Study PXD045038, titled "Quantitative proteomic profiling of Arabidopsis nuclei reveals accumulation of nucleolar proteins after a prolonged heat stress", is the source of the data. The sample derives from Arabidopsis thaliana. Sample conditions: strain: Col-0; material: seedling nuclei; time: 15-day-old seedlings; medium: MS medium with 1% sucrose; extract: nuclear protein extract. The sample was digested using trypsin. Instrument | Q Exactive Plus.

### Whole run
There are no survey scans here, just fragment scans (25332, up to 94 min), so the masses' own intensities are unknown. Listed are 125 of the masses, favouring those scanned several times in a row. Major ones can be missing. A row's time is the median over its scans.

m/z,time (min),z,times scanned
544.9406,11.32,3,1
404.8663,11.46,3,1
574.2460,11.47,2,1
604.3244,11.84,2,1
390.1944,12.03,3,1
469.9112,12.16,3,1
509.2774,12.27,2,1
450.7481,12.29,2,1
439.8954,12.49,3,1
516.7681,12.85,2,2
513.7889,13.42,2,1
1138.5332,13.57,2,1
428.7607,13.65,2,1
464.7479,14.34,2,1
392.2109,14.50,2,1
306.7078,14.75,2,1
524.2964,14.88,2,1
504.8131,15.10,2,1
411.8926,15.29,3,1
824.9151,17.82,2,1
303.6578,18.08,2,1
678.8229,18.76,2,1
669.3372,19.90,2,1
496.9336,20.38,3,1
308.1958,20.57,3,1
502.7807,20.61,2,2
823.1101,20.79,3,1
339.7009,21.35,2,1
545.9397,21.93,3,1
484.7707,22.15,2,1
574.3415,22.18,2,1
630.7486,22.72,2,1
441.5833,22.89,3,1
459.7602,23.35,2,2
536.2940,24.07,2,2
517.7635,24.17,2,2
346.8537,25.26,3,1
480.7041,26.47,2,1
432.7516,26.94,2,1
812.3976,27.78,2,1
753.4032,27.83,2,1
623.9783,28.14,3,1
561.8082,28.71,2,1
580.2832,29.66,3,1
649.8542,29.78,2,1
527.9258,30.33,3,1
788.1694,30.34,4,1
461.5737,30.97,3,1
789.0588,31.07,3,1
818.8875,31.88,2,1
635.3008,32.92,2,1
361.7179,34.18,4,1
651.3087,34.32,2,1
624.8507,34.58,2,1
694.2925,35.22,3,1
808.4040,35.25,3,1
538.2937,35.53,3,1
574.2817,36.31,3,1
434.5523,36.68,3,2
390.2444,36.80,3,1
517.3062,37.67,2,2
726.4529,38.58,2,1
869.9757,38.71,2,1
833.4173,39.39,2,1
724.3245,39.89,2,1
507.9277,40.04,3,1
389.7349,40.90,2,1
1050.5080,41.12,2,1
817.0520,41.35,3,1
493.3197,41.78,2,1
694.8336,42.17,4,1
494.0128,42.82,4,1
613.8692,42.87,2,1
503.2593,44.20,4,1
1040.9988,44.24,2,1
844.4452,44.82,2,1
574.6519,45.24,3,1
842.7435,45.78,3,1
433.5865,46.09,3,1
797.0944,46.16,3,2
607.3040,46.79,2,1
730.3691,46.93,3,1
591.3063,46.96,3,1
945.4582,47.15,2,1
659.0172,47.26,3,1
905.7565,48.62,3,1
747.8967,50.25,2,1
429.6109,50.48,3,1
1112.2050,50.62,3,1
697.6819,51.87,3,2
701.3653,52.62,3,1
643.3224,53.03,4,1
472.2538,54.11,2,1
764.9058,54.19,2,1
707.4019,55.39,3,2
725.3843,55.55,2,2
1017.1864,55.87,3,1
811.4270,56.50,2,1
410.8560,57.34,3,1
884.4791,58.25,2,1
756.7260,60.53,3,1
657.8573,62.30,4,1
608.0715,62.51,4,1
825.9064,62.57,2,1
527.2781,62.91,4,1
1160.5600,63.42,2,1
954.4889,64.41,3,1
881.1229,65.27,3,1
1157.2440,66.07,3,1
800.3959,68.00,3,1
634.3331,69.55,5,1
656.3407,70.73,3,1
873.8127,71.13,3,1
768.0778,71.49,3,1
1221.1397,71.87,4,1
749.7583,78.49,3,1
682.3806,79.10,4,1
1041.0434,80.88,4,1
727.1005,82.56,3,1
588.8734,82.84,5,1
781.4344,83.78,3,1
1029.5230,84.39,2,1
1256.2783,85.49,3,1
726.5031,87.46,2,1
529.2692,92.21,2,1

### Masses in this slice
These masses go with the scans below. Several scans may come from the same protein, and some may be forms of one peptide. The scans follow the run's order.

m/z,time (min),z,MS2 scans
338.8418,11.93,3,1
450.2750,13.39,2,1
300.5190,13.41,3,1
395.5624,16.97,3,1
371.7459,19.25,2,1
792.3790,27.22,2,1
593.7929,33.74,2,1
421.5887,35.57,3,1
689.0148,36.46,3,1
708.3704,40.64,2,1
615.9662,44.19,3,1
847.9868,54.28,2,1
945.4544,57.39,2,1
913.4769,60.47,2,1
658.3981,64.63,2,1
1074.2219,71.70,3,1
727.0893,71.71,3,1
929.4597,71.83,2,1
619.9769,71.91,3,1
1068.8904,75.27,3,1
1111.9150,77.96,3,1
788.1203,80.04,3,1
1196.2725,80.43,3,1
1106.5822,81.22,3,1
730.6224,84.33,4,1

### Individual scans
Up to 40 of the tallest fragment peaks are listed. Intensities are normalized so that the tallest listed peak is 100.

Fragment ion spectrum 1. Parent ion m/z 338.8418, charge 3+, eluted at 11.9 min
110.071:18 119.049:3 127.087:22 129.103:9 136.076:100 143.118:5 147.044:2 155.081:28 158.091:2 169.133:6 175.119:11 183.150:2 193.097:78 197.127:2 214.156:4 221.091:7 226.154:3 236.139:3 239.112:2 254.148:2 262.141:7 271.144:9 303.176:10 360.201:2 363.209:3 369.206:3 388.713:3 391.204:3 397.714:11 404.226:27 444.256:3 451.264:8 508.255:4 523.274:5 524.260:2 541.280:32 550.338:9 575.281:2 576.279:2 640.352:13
Top candidate: GYGPVHTGAR - confident
Protein: Nucleobase-ascorbate transporter 6 (NAT6, Q27GI3) (or a close relative)
Ions assigned:
Imm-Y: 136.076
a2: 193.097
y5: 541.280
internal-GP: 155.081
y4: 404.226
internal-GP-28: 127.087
Imm-H: 110.071
y6: 640.352
y8(2+): 397.714
y1: 175.119
y3: 303.176
y5(2+): 271.144
b2: 221.091
y5-18(2+): 262.141
internal-PV-28: 169.133
y5-18: 523.274
y7(2+): 369.206
y8-18(2+): 388.713
y5-17: 524.260
internal-HT: 239.112
internal-GPV: 254.148
internal-PV: 197.127
y1-17: 158.091
y7-18(2+): 360.201

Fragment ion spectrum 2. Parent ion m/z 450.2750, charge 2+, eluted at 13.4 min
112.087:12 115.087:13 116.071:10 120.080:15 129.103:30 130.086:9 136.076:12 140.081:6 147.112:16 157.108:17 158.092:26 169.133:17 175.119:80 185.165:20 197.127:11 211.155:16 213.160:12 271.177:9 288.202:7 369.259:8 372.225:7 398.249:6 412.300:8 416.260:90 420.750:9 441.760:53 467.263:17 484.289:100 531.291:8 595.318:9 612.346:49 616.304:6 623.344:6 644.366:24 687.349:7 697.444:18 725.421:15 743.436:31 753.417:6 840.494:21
Top candidate: RVIDQIR - probable / RVLDQIR - unlikely
Protein: Large ribosomal subunit protein uL22c (rpl22, P56795)
Ions assigned under the best match:
b4: 484.289
y3: 416.260
y1: 175.119
precursor-17(2+): 441.760
b5: 612.346
y6: 743.436
y1-17: 158.092
y5: 644.366
internal-VI-28: 185.165
y1-18: 157.108
b4-17: 467.263
b6: 725.421
internal-VI: 213.160
Imm-R-17: 112.087
y2-17: 271.177
b5-17: 595.318
y4: 531.291
b3: 369.259
y6(2+): 372.225
y2: 288.202
y3-18: 398.249

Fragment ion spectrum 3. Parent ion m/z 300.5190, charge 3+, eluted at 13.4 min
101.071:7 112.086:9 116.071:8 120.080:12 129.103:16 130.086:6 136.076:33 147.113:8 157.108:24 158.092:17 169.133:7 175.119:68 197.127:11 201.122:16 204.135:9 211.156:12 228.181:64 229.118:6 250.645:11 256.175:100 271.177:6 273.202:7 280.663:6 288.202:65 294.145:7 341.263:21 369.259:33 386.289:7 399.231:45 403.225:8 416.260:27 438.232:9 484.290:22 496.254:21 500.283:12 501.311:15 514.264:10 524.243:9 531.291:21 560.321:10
The same neutral mass as scan 2, at another charge and at about the same time. The peaks in common include scan 2's b3, b4, y1, y2, y3 and y4.
Top candidate: RVIDQIR - probable / RVLDQIR - unlikely
Protein: Large ribosomal subunit protein uL22c (rpl22, P56795)
Ions assigned under the best match:
b2: 256.175
y1: 175.119
y2: 288.202
a2: 228.181
y3-17: 399.231
b3: 369.259
y3: 416.260
y1-18: 157.108
b4: 484.290
a3: 341.263
y4: 531.291
y1-17: 158.092
internal-ID-28: 201.122
b2-17(2+): 120.080
y4-17: 514.264
Imm-R-17: 112.086
Imm-Q: 101.071
internal-ID: 229.118
y2-17: 271.177

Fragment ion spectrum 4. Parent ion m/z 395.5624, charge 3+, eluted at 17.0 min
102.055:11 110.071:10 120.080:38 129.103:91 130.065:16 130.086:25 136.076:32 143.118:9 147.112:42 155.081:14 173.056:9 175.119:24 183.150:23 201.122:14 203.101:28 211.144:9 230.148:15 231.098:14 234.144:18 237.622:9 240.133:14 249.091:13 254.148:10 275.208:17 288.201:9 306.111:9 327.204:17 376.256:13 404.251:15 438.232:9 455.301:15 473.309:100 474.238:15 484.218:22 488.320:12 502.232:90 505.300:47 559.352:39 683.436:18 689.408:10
Top candidate: TM[Oxidation]GPVPLPTKK - confident
Protein: Small ribosomal subunit protein uS10c (RPS10, Q9LK61)
Ions assigned:
y4: 473.309
y1-18: 129.103
b5: 502.232
y1: 147.112
y1-17: 130.086
b5-18: 484.218
y2: 275.208
internal-PTK: 327.204
a5: 474.238
y4-18: 455.301
b2: 249.091
y3: 376.256
internal-GPV: 254.148
b5-64: 438.232
b3: 306.111

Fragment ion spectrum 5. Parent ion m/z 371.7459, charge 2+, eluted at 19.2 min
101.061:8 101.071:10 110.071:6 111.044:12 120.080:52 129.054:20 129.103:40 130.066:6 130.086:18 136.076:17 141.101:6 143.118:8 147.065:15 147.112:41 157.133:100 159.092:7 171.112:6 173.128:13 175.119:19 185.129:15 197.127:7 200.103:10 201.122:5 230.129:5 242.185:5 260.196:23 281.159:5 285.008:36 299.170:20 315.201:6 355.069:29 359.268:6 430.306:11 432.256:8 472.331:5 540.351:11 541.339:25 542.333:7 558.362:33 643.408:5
Top candidate: AIQAVLK - confident
Protein: Farnesyl pyrophosphate synthase 1, mitochondrial (FPS1, Q09152) (or a close relative)
Ions assigned:
a2: 157.133
y1: 147.112
y1-18: 129.103
y5: 558.362
y5-17: 541.339
y2: 260.196
internal-QAV: 299.170
y1-17: 130.086
b2: 185.129
y4: 430.306
Imm-Q: 101.071
y3: 359.268
y2-18: 242.185

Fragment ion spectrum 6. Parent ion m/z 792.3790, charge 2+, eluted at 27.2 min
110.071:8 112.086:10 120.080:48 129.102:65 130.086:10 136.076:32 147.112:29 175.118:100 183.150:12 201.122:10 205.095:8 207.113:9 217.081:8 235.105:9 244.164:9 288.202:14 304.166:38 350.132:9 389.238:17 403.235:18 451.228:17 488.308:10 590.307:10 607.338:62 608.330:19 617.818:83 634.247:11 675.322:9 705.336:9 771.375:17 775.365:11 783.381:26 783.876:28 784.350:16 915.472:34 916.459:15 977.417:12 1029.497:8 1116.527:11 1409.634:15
Top candidate: FSDTSNPIDRFER - confident
Protein: Nucleobase-ascorbate transporter 6 (NAT6, Q27GI3)
Ions assigned:
y1: 175.118
y10(2+): 617.818
y4: 607.338
Imm-F: 120.080
y2: 304.166
y7-17: 915.472
precursor-17(2+): 783.876
precursor-18(2+): 783.381
y3: 451.228
b12: 1409.634
b9: 977.417
b6-18: 634.247
y9-17: 1116.527
y4-17: 590.307
Imm-R-17: 112.086
y11(2+): 675.322
a2: 207.113
b3: 350.132
y5-17: 705.336
b2: 235.105
internal-DT: 217.081
y8-17: 1029.497

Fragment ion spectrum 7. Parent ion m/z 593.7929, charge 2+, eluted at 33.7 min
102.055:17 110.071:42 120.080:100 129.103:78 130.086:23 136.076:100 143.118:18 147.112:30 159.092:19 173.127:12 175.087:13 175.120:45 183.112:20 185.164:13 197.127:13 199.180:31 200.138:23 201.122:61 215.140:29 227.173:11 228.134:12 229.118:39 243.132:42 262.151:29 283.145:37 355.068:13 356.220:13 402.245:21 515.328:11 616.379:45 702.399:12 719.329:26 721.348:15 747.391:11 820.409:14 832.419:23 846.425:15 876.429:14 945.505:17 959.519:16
Top candidate: YFEGLDIDSK - probable
Protein: Pentatricopeptide repeat-containing protein At5g09450, mitochondrial (At5g09450, Q94B59)
Ions assigned:
Imm-Y: 136.076
Imm-F: 120.080
y1-18: 129.103
a2: 283.145
y1: 147.112
y1-17: 130.086
Imm-E: 102.055
y8: 876.429
y7: 747.391

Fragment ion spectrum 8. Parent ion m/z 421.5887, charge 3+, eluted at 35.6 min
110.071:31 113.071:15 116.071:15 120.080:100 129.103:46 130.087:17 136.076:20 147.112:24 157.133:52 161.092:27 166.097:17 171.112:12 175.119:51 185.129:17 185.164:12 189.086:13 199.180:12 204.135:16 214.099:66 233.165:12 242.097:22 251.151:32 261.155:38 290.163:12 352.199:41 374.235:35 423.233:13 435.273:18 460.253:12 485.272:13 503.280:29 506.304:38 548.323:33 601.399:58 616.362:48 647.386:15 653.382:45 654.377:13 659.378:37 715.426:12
Top candidate: HLTPVVLELGGK - confident
Protein: Aldehyde dehydrogenase family 3 member H1 (ALDH3H1, Q70DU8)
Ions assigned:
y6: 616.362
y1-18: 129.103
b3: 352.199
y3: 261.155
y4: 374.235
b5: 548.323
b2: 251.151
Imm-H: 110.071
y5: 503.280
y1: 147.112
y1-17: 130.087
y2: 204.135
b6: 647.386
y5-18: 485.272
y7: 715.426

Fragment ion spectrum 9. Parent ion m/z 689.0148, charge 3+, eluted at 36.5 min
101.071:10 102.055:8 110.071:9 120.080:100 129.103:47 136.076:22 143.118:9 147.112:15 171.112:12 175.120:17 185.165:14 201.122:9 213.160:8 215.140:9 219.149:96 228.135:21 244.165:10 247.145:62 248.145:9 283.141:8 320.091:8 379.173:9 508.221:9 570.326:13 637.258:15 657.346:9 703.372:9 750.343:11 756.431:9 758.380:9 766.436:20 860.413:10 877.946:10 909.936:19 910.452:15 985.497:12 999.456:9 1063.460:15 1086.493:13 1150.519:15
Top candidate: FVVGLGDKVSPTDIEEGM[Oxidation]R - confident
Protein: 26S proteasome regulatory subunit 7 homolog A (RPT1A, Q9SSB5)
Ions assigned:
Imm-F: 120.080
a2: 219.149
b2: 247.145
internal-GLG: 228.135
y17(2+): 909.936
y1: 175.120
y5: 637.258
y9: 1063.460
y10: 1150.519
internal-GL: 171.112
y6: 750.343
y17-64(2+): 877.946
y16(2+): 860.413
internal-GL-28: 143.118
y4: 508.221
y3: 379.173
Imm-E: 102.055

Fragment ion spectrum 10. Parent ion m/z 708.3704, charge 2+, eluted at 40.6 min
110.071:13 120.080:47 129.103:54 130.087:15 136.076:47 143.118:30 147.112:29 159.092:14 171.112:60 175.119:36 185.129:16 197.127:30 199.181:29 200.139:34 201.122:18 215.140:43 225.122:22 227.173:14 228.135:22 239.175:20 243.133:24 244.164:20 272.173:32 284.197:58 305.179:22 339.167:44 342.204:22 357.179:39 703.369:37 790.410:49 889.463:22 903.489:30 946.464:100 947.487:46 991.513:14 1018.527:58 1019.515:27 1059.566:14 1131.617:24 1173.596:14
Top candidate: EINIGWTEANLR - confident
Protein: hypothetical protein (At5g18970, A0A178UJQ5)
Ions assigned:
y8: 946.464
b3-18: 339.167
a2: 215.140
b3: 357.179
y6: 703.369
y1: 175.119
b2: 243.133
b2-18: 225.122
y7: 889.463
Imm-W: 159.092
y9: 1059.566
y10: 1173.596
Probably co-isolated: VALLDLGNNSISAK, charge 2, m/z 707.90; its peaks: y1 147.112, b2 171.112, b3 284.197, y3 305.179, y8 790.410, y9 903.489

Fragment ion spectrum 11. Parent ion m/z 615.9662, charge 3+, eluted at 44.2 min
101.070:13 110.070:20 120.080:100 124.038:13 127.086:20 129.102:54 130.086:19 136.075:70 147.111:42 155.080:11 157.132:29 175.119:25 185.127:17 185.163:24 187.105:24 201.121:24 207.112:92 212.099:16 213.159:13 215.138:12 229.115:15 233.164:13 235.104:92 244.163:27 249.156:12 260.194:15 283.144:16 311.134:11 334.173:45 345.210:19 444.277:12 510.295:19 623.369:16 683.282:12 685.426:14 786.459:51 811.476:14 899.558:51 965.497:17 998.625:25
Top candidate: GPDFHEPTPNMLSYLK - probable
Protein: Protein PLASTID TRANSCRIPTIONALLY ACTIVE 12, chloroplastic (PTAC12, F4IHY7)
Ions assigned:
Imm-F: 120.080
Imm-Y: 136.075
y1-18: 129.102
y1: 147.111
Imm-H: 110.070
a2: 127.086
y1-17: 130.086
y8: 965.497
y5: 623.369
y2: 260.194
b2: 155.080
Probably co-isolated: SFVITIQVTPK, charge 2, m/z 616.87; its peaks: b2 235.104, y2 244.163, b3 334.173, y3 345.210, y4 444.277, y7 786.459

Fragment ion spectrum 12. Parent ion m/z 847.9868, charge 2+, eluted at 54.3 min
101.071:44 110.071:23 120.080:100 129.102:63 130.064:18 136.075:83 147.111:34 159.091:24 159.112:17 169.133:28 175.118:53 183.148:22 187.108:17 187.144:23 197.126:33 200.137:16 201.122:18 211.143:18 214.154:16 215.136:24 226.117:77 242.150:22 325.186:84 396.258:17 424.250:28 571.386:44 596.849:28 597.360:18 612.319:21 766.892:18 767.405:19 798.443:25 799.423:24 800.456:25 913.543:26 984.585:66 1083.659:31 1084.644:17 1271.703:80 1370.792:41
Top candidate: VPQVGMVAINDGILLR - confident
Protein: Farnesyl pyrophosphate synthase 1, mitochondrial (FPS1, Q09152)
Ions assigned:
b3: 325.186
y12: 1271.703
internal-PQ: 226.117
y9: 984.585
y1: 175.118
Imm-Q: 101.071
y5: 571.386
y13: 1370.792
b2: 197.126
y10: 1083.659
b4: 424.250
a2: 169.133
y8: 913.543
y15(2+): 798.443
y7: 800.456
b6: 612.319
a4: 396.258

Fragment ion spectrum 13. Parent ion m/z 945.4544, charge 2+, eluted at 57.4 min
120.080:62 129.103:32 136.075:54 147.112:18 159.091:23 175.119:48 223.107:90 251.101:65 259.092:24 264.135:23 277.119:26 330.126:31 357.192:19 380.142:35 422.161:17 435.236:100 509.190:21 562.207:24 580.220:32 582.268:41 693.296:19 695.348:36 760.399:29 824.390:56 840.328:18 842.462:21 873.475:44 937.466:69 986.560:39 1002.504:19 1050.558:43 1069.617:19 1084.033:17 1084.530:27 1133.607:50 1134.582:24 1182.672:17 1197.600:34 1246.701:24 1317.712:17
Top candidate: SYEEALM[Oxidation]ILELM[Oxidation]PYR - confident
Protein: Large ribosomal subunit protein uL22c (rpl22, P56795)
Ions assigned:
y3: 435.236
a2: 223.107
y7: 937.466
b2: 251.101
y6: 824.390
Imm-Y: 136.075
y1: 175.119
y7-64: 873.475
y8: 1050.558
y4: 582.268
y8-64: 986.560
y5: 695.348
b3: 380.142
y9: 1197.600
b5: 580.220
internal-EEA: 330.126
internal-EE: 259.092
b5-18: 562.207
b4: 509.190
b6: 693.296
b9-64: 1002.504
b7: 840.328
y11-64: 1317.712

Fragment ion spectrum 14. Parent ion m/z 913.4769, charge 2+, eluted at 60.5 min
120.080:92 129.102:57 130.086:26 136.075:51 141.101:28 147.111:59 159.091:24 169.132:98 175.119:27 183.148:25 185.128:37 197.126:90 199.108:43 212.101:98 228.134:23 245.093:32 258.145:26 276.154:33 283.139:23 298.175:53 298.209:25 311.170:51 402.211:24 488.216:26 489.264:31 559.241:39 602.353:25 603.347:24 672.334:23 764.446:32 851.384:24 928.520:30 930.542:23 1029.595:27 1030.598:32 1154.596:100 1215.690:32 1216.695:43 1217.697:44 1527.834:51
Top candidate: APNFELPEPLTGNLWK - probable
Protein: Thioredoxin domain-containing protein (AXX17_At1g22400, A0A178WFY6)
Ions assigned:
y10: 1154.596
Imm-F: 120.080
y1: 147.111
y1-18: 129.102
b5: 559.241
y8: 928.520
a2: 141.101
y1-17: 130.086
Imm-W: 159.091
b6: 672.334
b3: 283.139

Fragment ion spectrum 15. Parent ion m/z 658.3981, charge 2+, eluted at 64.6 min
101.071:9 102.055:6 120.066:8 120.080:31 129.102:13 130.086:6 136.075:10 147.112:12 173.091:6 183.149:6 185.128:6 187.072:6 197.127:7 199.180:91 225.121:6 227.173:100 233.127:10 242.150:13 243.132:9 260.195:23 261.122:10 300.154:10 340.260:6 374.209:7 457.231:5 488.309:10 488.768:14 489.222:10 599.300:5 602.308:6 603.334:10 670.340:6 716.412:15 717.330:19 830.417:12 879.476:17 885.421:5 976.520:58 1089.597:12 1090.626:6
Top candidate: LILPYLDLDIK - confident
Protein: Isocitrate dehydrogenase [NADP], chloroplastic/mitochondrial (At5g14590, Q8LPJ5)
Ions assigned:
b2: 227.173
a2: 199.180
y8: 976.520
y2: 260.195
y7: 879.476
y6: 716.412
y8(2+): 488.768
y1-18: 129.102
y1: 147.112
y9: 1089.597
Imm-Y: 136.075
internal-PY: 261.122
internal-PY-28: 233.127
y5: 603.334
y4: 488.309
b3: 340.260
y1-17: 130.086

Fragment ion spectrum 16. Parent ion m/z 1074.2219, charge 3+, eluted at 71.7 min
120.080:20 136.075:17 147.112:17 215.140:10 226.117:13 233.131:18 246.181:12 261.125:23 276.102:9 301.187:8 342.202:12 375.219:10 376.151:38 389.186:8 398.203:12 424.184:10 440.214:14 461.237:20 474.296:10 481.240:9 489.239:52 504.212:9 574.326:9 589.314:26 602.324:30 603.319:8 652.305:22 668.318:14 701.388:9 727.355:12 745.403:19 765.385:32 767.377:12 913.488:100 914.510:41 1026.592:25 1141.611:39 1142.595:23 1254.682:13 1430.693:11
Top candidate: M[Oxidation]IDILYPTAQTIDSLM[Oxidation]QLDLPAGVDVEVK - confident
Protein: Small ribosomal subunit protein uS10c (RPS10, Q9LK61)
Ions assigned:
y9: 913.488
b4: 489.239
y11: 1141.611
b3: 376.151
b6: 765.385
b5: 602.324
y5: 589.314
y10: 1026.592
b2: 261.125
a4: 461.237
y7: 745.403
a2: 233.131
Imm-Y: 136.075
y1: 147.112
internal-PAGVD: 440.214
internal-PAG: 226.117
y12: 1254.682
internal-IDI: 342.202
y2: 246.181
internal-PTAQ: 398.203
y4: 474.296
internal-TI: 215.140
y3: 375.219
internal-M[Oxidation]QLD: 504.212
a5: 574.326
internal-M[Oxidation]Q: 276.102
internal-LM[Oxidation]Q: 389.186

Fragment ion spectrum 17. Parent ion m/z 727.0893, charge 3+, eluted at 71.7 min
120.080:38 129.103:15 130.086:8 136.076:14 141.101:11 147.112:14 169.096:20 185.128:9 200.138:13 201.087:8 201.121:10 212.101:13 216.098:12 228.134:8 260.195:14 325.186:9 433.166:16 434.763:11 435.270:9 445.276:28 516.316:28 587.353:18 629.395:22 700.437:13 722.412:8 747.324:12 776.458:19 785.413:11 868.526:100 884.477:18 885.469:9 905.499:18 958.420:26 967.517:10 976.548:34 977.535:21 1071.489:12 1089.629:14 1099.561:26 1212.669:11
Top candidate: IPAGFLEGVTNIVPALGGVNLK - probable
Protein: hypothetical protein (AT9943_LOCUS9304, A0A7G2EH17)
Ions assigned:
y9: 868.526
Imm-F: 120.080
y20-17(2+): 976.548
b11: 1099.561
internal-PA: 169.096
y6: 587.353
b9: 884.477
y1-18: 129.103
y2: 260.195
y1: 147.112
y7: 700.437
internal-NI-28: 200.138
internal-TN: 216.098
b8: 785.413
y9(2+): 434.763
internal-PA-28: 141.101
b12: 1212.669
b10-18: 967.517
internal-VT: 201.121
internal-AL: 185.128
internal-NI: 228.134
y1-17: 130.086

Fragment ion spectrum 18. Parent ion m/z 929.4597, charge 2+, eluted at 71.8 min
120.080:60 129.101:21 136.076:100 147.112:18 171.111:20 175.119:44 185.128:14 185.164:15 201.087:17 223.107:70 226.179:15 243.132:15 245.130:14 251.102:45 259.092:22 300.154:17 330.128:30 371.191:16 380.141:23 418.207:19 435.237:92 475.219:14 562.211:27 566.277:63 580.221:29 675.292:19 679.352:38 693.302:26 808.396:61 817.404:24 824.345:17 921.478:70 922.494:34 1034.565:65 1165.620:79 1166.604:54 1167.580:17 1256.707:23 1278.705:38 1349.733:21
Compared with scan 13, this peptide measures about 31.99 Da lighter. The peaks in common include scan 13's b2, b3, b5, b6, y1 and y3. Moved by the same mass: that scan's y9 to 1165.620.
Top candidate: SYEEALMILELMPYR - confident
Protein: Large ribosomal subunit protein uL22c (rpl22, P56795)
Ions assigned:
Imm-Y: 136.076
y3: 435.237
y9: 1165.620
a2: 223.107
y7: 921.478
y8: 1034.565
y4: 566.277
y6: 808.396
b2: 251.102
y1: 175.119
y10: 1278.705
y5: 679.352
internal-EEA: 330.128
b5: 580.221
b5-18: 562.211
b6: 693.302
b3: 380.141
internal-EE: 259.092
y11: 1349.733
b6-18: 675.292
y3-17: 418.207
b7: 824.345
internal-EA: 201.087
internal-LE: 243.132
internal-LM: 245.130
internal-AL: 185.128

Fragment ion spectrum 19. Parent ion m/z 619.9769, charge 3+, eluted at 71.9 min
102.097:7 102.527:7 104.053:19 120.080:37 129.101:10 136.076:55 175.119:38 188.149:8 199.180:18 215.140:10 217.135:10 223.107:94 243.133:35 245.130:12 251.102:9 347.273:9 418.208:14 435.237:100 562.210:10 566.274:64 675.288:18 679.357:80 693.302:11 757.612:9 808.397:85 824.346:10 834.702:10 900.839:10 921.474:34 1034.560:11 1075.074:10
The same neutral mass as scan 18, in a different charge state and at about the same time. Recurring here: scan 18's b7, y1, y3, y4, y5, y6, y7 and y8.
Top candidate: SYEEALMILELMPYR - confident
Protein: Large ribosomal subunit protein uL22c (rpl22, P56795)
Ions assigned:
y3: 435.237
a2: 223.107
y6: 808.397
y5: 679.357
y4: 566.274
Imm-Y: 136.076
y1: 175.119
internal-LE: 243.133
y7: 921.474
Imm-M: 104.053
b6-18: 675.288
y3-17: 418.208
internal-LM: 245.130
b6: 693.302
y8: 1034.560
b7: 824.346
b5-18: 562.210
internal-LE-28: 215.140
internal-LM-28: 217.135
b2: 251.102

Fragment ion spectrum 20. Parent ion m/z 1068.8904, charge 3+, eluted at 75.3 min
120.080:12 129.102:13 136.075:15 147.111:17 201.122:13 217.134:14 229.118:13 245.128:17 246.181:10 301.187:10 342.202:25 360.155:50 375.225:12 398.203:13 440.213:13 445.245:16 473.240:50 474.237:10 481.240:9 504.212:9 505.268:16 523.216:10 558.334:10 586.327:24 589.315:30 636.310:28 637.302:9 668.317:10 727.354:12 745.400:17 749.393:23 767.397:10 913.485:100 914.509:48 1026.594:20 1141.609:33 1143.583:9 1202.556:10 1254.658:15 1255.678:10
Relative to scan 16, this peptide measures about 15.99 Da lighter. Shared peaks include that scan's y1, y2, y3, y5, y7, y9, y10 and y11. Shifted by that mass: scan 16's b2 to 245.128, b3 to 360.155, b4 to 473.240, b5 to 586.327, b6 to 749.393.
Top candidate: MIDILYPTAQTIDSLM[Oxidation]QLDLPAGVDVEVK - probable
Protein: Small ribosomal subunit protein uS10c (RPS10, Q9LK61)
Ions assigned:
y9: 913.485
b3: 360.155
b4: 473.240
y11: 1141.609
y5: 589.315
internal-IDI: 342.202
b5: 586.327
b6: 749.393
y10: 1026.594
y7: 745.400
y1: 147.111
b2: 245.128
a4: 445.245
Imm-Y: 136.075
a2: 217.134
internal-ID: 229.118
internal-PTAQ: 398.203
internal-SL: 201.122
y1-18: 129.102
internal-PAGVD: 440.213
y3: 375.225
y2: 246.181
internal-M[Oxidation]QLD: 504.212

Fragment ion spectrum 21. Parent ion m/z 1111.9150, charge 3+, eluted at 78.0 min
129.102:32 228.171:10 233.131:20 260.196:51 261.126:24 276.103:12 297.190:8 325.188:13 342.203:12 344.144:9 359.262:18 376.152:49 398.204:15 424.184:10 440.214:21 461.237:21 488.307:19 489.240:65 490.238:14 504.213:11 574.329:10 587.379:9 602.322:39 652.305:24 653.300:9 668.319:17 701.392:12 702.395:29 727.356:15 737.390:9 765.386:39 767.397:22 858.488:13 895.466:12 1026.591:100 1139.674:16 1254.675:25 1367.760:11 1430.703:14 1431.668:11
Against scan 16, this peptide measures about 113.08 Da heavier. The peaks in common include scan 16's b2, b3, b4, b5 and b6. Shifted by that mass: that scan's y1 to 260.196 (y2 here), y2 to 359.262 (y3 here), y3 to 488.307 (y4 here), y4 to 587.379 (y5 here), y5 to 702.395 (y6 here).
Top candidate: M[Oxidation]IDILYPTAQTIDSLM[Oxidation]QLDLPAGVDVEVKL - confident
Protein: Small ribosomal subunit protein uS10c (RPS10, Q9LK61)
Ions assigned:
y10: 1026.591
b4: 489.240
y2: 260.196
b3: 376.152
b6: 765.386
b5: 602.322
y6: 702.395
y12: 1254.675
b2: 261.126
internal-PAGVD: 440.214
a2: 233.131
y4: 488.307
y3: 359.262
y11: 1139.674
internal-PTAQ: 398.204
y8: 858.488
internal-PAGV: 325.188
internal-IDI: 342.203
internal-M[Oxidation]QLD: 504.213
y13: 1367.760
a5: 574.329
internal-VK: 228.171
a6: 737.390
internal-DVE: 344.144
y5: 587.379

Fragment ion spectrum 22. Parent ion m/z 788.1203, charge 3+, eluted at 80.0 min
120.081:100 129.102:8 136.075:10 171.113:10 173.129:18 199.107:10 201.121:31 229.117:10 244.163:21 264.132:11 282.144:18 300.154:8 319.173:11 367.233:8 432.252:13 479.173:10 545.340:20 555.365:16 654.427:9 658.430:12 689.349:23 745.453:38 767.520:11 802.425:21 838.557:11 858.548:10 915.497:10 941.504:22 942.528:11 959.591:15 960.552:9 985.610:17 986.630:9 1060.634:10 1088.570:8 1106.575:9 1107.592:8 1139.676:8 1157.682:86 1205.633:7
Top candidate: LPAVVGASYTFVPTTISIILSGR - probable
Protein: Nucleobase-ascorbate transporter 6 (NAT6, Q27GI3)
Ions assigned:
Imm-F: 120.081
y11: 1157.682
y7: 745.453
internal-IS: 201.121
b10-18: 941.504
y5: 545.340
internal-IS-28: 173.129
internal-PTT-18: 282.144
y9: 959.591
y4: 432.252
y6: 658.430
y3: 319.173
y8: 858.548
y10: 1060.634
Imm-Y: 136.075
internal-PT: 199.107
internal-AV: 171.113
b11: 1106.575
internal-PTT: 300.154
y11-18: 1139.676
b11-18: 1088.570
internal-PAVV: 367.233
b12: 1205.633

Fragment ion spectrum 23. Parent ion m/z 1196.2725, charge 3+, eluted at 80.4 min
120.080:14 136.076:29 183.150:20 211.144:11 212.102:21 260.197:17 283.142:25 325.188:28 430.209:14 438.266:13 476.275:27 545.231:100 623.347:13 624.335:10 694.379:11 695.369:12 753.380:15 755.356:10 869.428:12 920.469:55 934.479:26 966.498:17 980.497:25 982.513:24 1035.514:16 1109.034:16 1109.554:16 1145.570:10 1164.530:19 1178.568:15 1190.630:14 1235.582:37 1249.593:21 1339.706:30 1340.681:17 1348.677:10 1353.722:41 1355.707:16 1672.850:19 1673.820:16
Top candidate: no reliable match

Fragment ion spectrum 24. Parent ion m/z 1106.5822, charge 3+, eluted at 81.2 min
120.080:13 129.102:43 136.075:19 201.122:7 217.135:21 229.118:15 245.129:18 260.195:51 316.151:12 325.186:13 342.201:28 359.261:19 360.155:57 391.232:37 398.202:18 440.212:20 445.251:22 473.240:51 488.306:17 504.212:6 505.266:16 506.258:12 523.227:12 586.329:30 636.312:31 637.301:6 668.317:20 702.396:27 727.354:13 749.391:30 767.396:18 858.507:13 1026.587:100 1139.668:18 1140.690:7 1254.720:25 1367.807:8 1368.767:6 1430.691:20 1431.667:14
Relative to scan 21, the neutral mass is about 16.00 Da lighter. Recurring here: scan 21's y2, y3, y4, y6, y8, y10 and y11. Moved by the same mass: that scan's b2 to 245.129, b3 to 360.155, b4 to 473.240, b5 to 586.329, b6 to 749.391.
Top candidate: MIDILYPTAQTIDSLM[Oxidation]QLDLPAGVDVEVKL - probable
Protein: Small ribosomal subunit protein uS10c (RPS10, Q9LK61)
Ions assigned:
y10: 1026.587
b3: 360.155
b4: 473.240
y2: 260.195
b5: 586.329
b6: 749.391
internal-IDI: 342.201
y6: 702.396
a2: 217.135
internal-PAGVD: 440.212
y3: 359.261
Imm-Y: 136.075
b2: 245.129
internal-PTAQ: 398.202
y11: 1139.668
y4: 488.306
internal-DILY: 505.266
internal-ID: 229.118
internal-PAGV: 325.186
y8: 858.507
internal-IDS: 316.151
internal-SL: 201.122
internal-M[Oxidation]QLD: 504.212

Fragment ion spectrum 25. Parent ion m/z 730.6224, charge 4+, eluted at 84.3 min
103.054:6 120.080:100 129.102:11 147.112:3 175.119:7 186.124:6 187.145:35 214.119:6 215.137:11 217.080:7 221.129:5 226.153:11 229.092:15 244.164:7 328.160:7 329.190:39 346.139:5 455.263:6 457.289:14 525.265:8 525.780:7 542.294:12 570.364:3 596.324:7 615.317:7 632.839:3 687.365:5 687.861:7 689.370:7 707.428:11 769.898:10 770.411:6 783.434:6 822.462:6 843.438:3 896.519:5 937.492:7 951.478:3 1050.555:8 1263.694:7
Top candidate: TLNNVFSELDTFFQNVLDDHIKPGR - confident
Protein: Cytochrome P450 71B7 (CYP71B7, Q96514)
Ions assigned:
Imm-F: 120.080
y3: 329.190
a2: 187.145
internal-NN: 229.092
y4: 457.289
b5: 542.294
b2: 215.137
internal-KP: 226.153
y6: 707.428
y13(2+): 769.898
b5-17: 525.265
y9: 1050.555
y8: 937.492
y11: 1263.694
y15(3+): 596.324
internal-NNV: 328.160
y12-17(2+): 687.861
y1: 175.119
internal-SE: 217.080
b6: 689.370
y9(2+): 525.780
y7: 822.462
internal-NV-28: 186.124
internal-QNVL: 455.263
internal-NV: 214.119
y12-18(2+): 687.365
y14(2+): 843.438
y16(2+): 951.478
y5: 570.364

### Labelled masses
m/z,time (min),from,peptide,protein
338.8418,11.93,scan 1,GYGPVHTGAR,NAT6 (or a close relative)
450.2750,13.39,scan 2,RVIDQIR,rpl22
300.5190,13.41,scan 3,RVIDQIR,rpl22
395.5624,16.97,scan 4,TM[Oxidation]GPVPLPTKK,RPS10
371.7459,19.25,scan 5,AIQAVLK,FPS1 (or a close relative)
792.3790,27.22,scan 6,FSDTSNPIDRFER,NAT6
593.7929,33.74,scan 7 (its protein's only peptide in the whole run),YFEGLDIDSK,At5g09450 (rests on one peptide)
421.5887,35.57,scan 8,HLTPVVLELGGK,ALDH3H1
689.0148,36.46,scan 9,FVVGLGDKVSPTDIEEGM[Oxidation]R,RPT1A
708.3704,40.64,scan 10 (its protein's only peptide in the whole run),EINIGWTEANLR,hypothetical protein (A0A178UJQ5) (rests on one peptide)
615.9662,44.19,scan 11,GPDFHEPTPNMLSYLK,PTAC12
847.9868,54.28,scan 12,VPQVGMVAINDGILLR,FPS1
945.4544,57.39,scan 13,SYEEALM[Oxidation]ILELM[Oxidation]PYR,rpl22
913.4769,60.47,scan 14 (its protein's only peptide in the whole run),APNFELPEPLTGNLWK,Thioredoxin domain-containing protein (A0A178WFY6) (rests on one peptide)
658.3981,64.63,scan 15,LILPYLDLDIK,At5g14590
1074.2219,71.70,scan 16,M[Oxidation]IDILYPTAQTIDSLM[Oxidation]QLDLPAGVDVEVK,RPS10
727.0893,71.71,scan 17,IPAGFLEGVTNIVPALGGVNLK,hypothetical protein (A0A7G2EH17)
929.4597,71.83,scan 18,SYEEALMILELMPYR,rpl22
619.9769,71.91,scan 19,SYEEALMILELMPYR,rpl22
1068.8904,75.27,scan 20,MIDILYPTAQTIDSLM[Oxidation]QLDLPAGVDVEVK,RPS10
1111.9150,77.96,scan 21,M[Oxidation]IDILYPTAQTIDSLM[Oxidation]QLDLPAGVDVEVKL,RPS10
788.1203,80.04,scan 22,LPAVVGASYTFVPTTISIILSGR,NAT6
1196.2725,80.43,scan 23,unknown,-
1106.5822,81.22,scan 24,MIDILYPTAQTIDSLM[Oxidation]QLDLPAGVDVEVKL,RPS10
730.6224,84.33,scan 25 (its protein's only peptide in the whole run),TLNNVFSELDTFFQNVLDDHIKPGR,CYP71B7 (rests on one peptide)

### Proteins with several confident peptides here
- Scans 1, 6 and 22: 3 peptides of Nucleobase-ascorbate transporter 6 (NAT6, Q27GI3). These scans cover residues 97-132 and 450-459 of its 532 residues. 1 of the peptides could also come from a close relative.
- Scans 2, 3, 13, 18 and 19: 2 peptides of Large ribosomal subunit protein uL22c (rpl22, P56795). These scans cover residues 29-35 and 38-52 of its 160 residues.
- Scans 4, 16, 20, 21 and 24: 3 peptides of Small ribosomal subunit protein uS10c (RPS10, Q9LK61). These scans cover residues 125-135 and 162-191 of its 191 residues.
- Scans 5 and 12: 2 peptides of Farnesyl pyrophosphate synthase 1, mitochondrial (FPS1, Q09152). These scans cover residues 153-168 and 367-373 of its 384 residues. 1 of the peptides could also come from a close relative.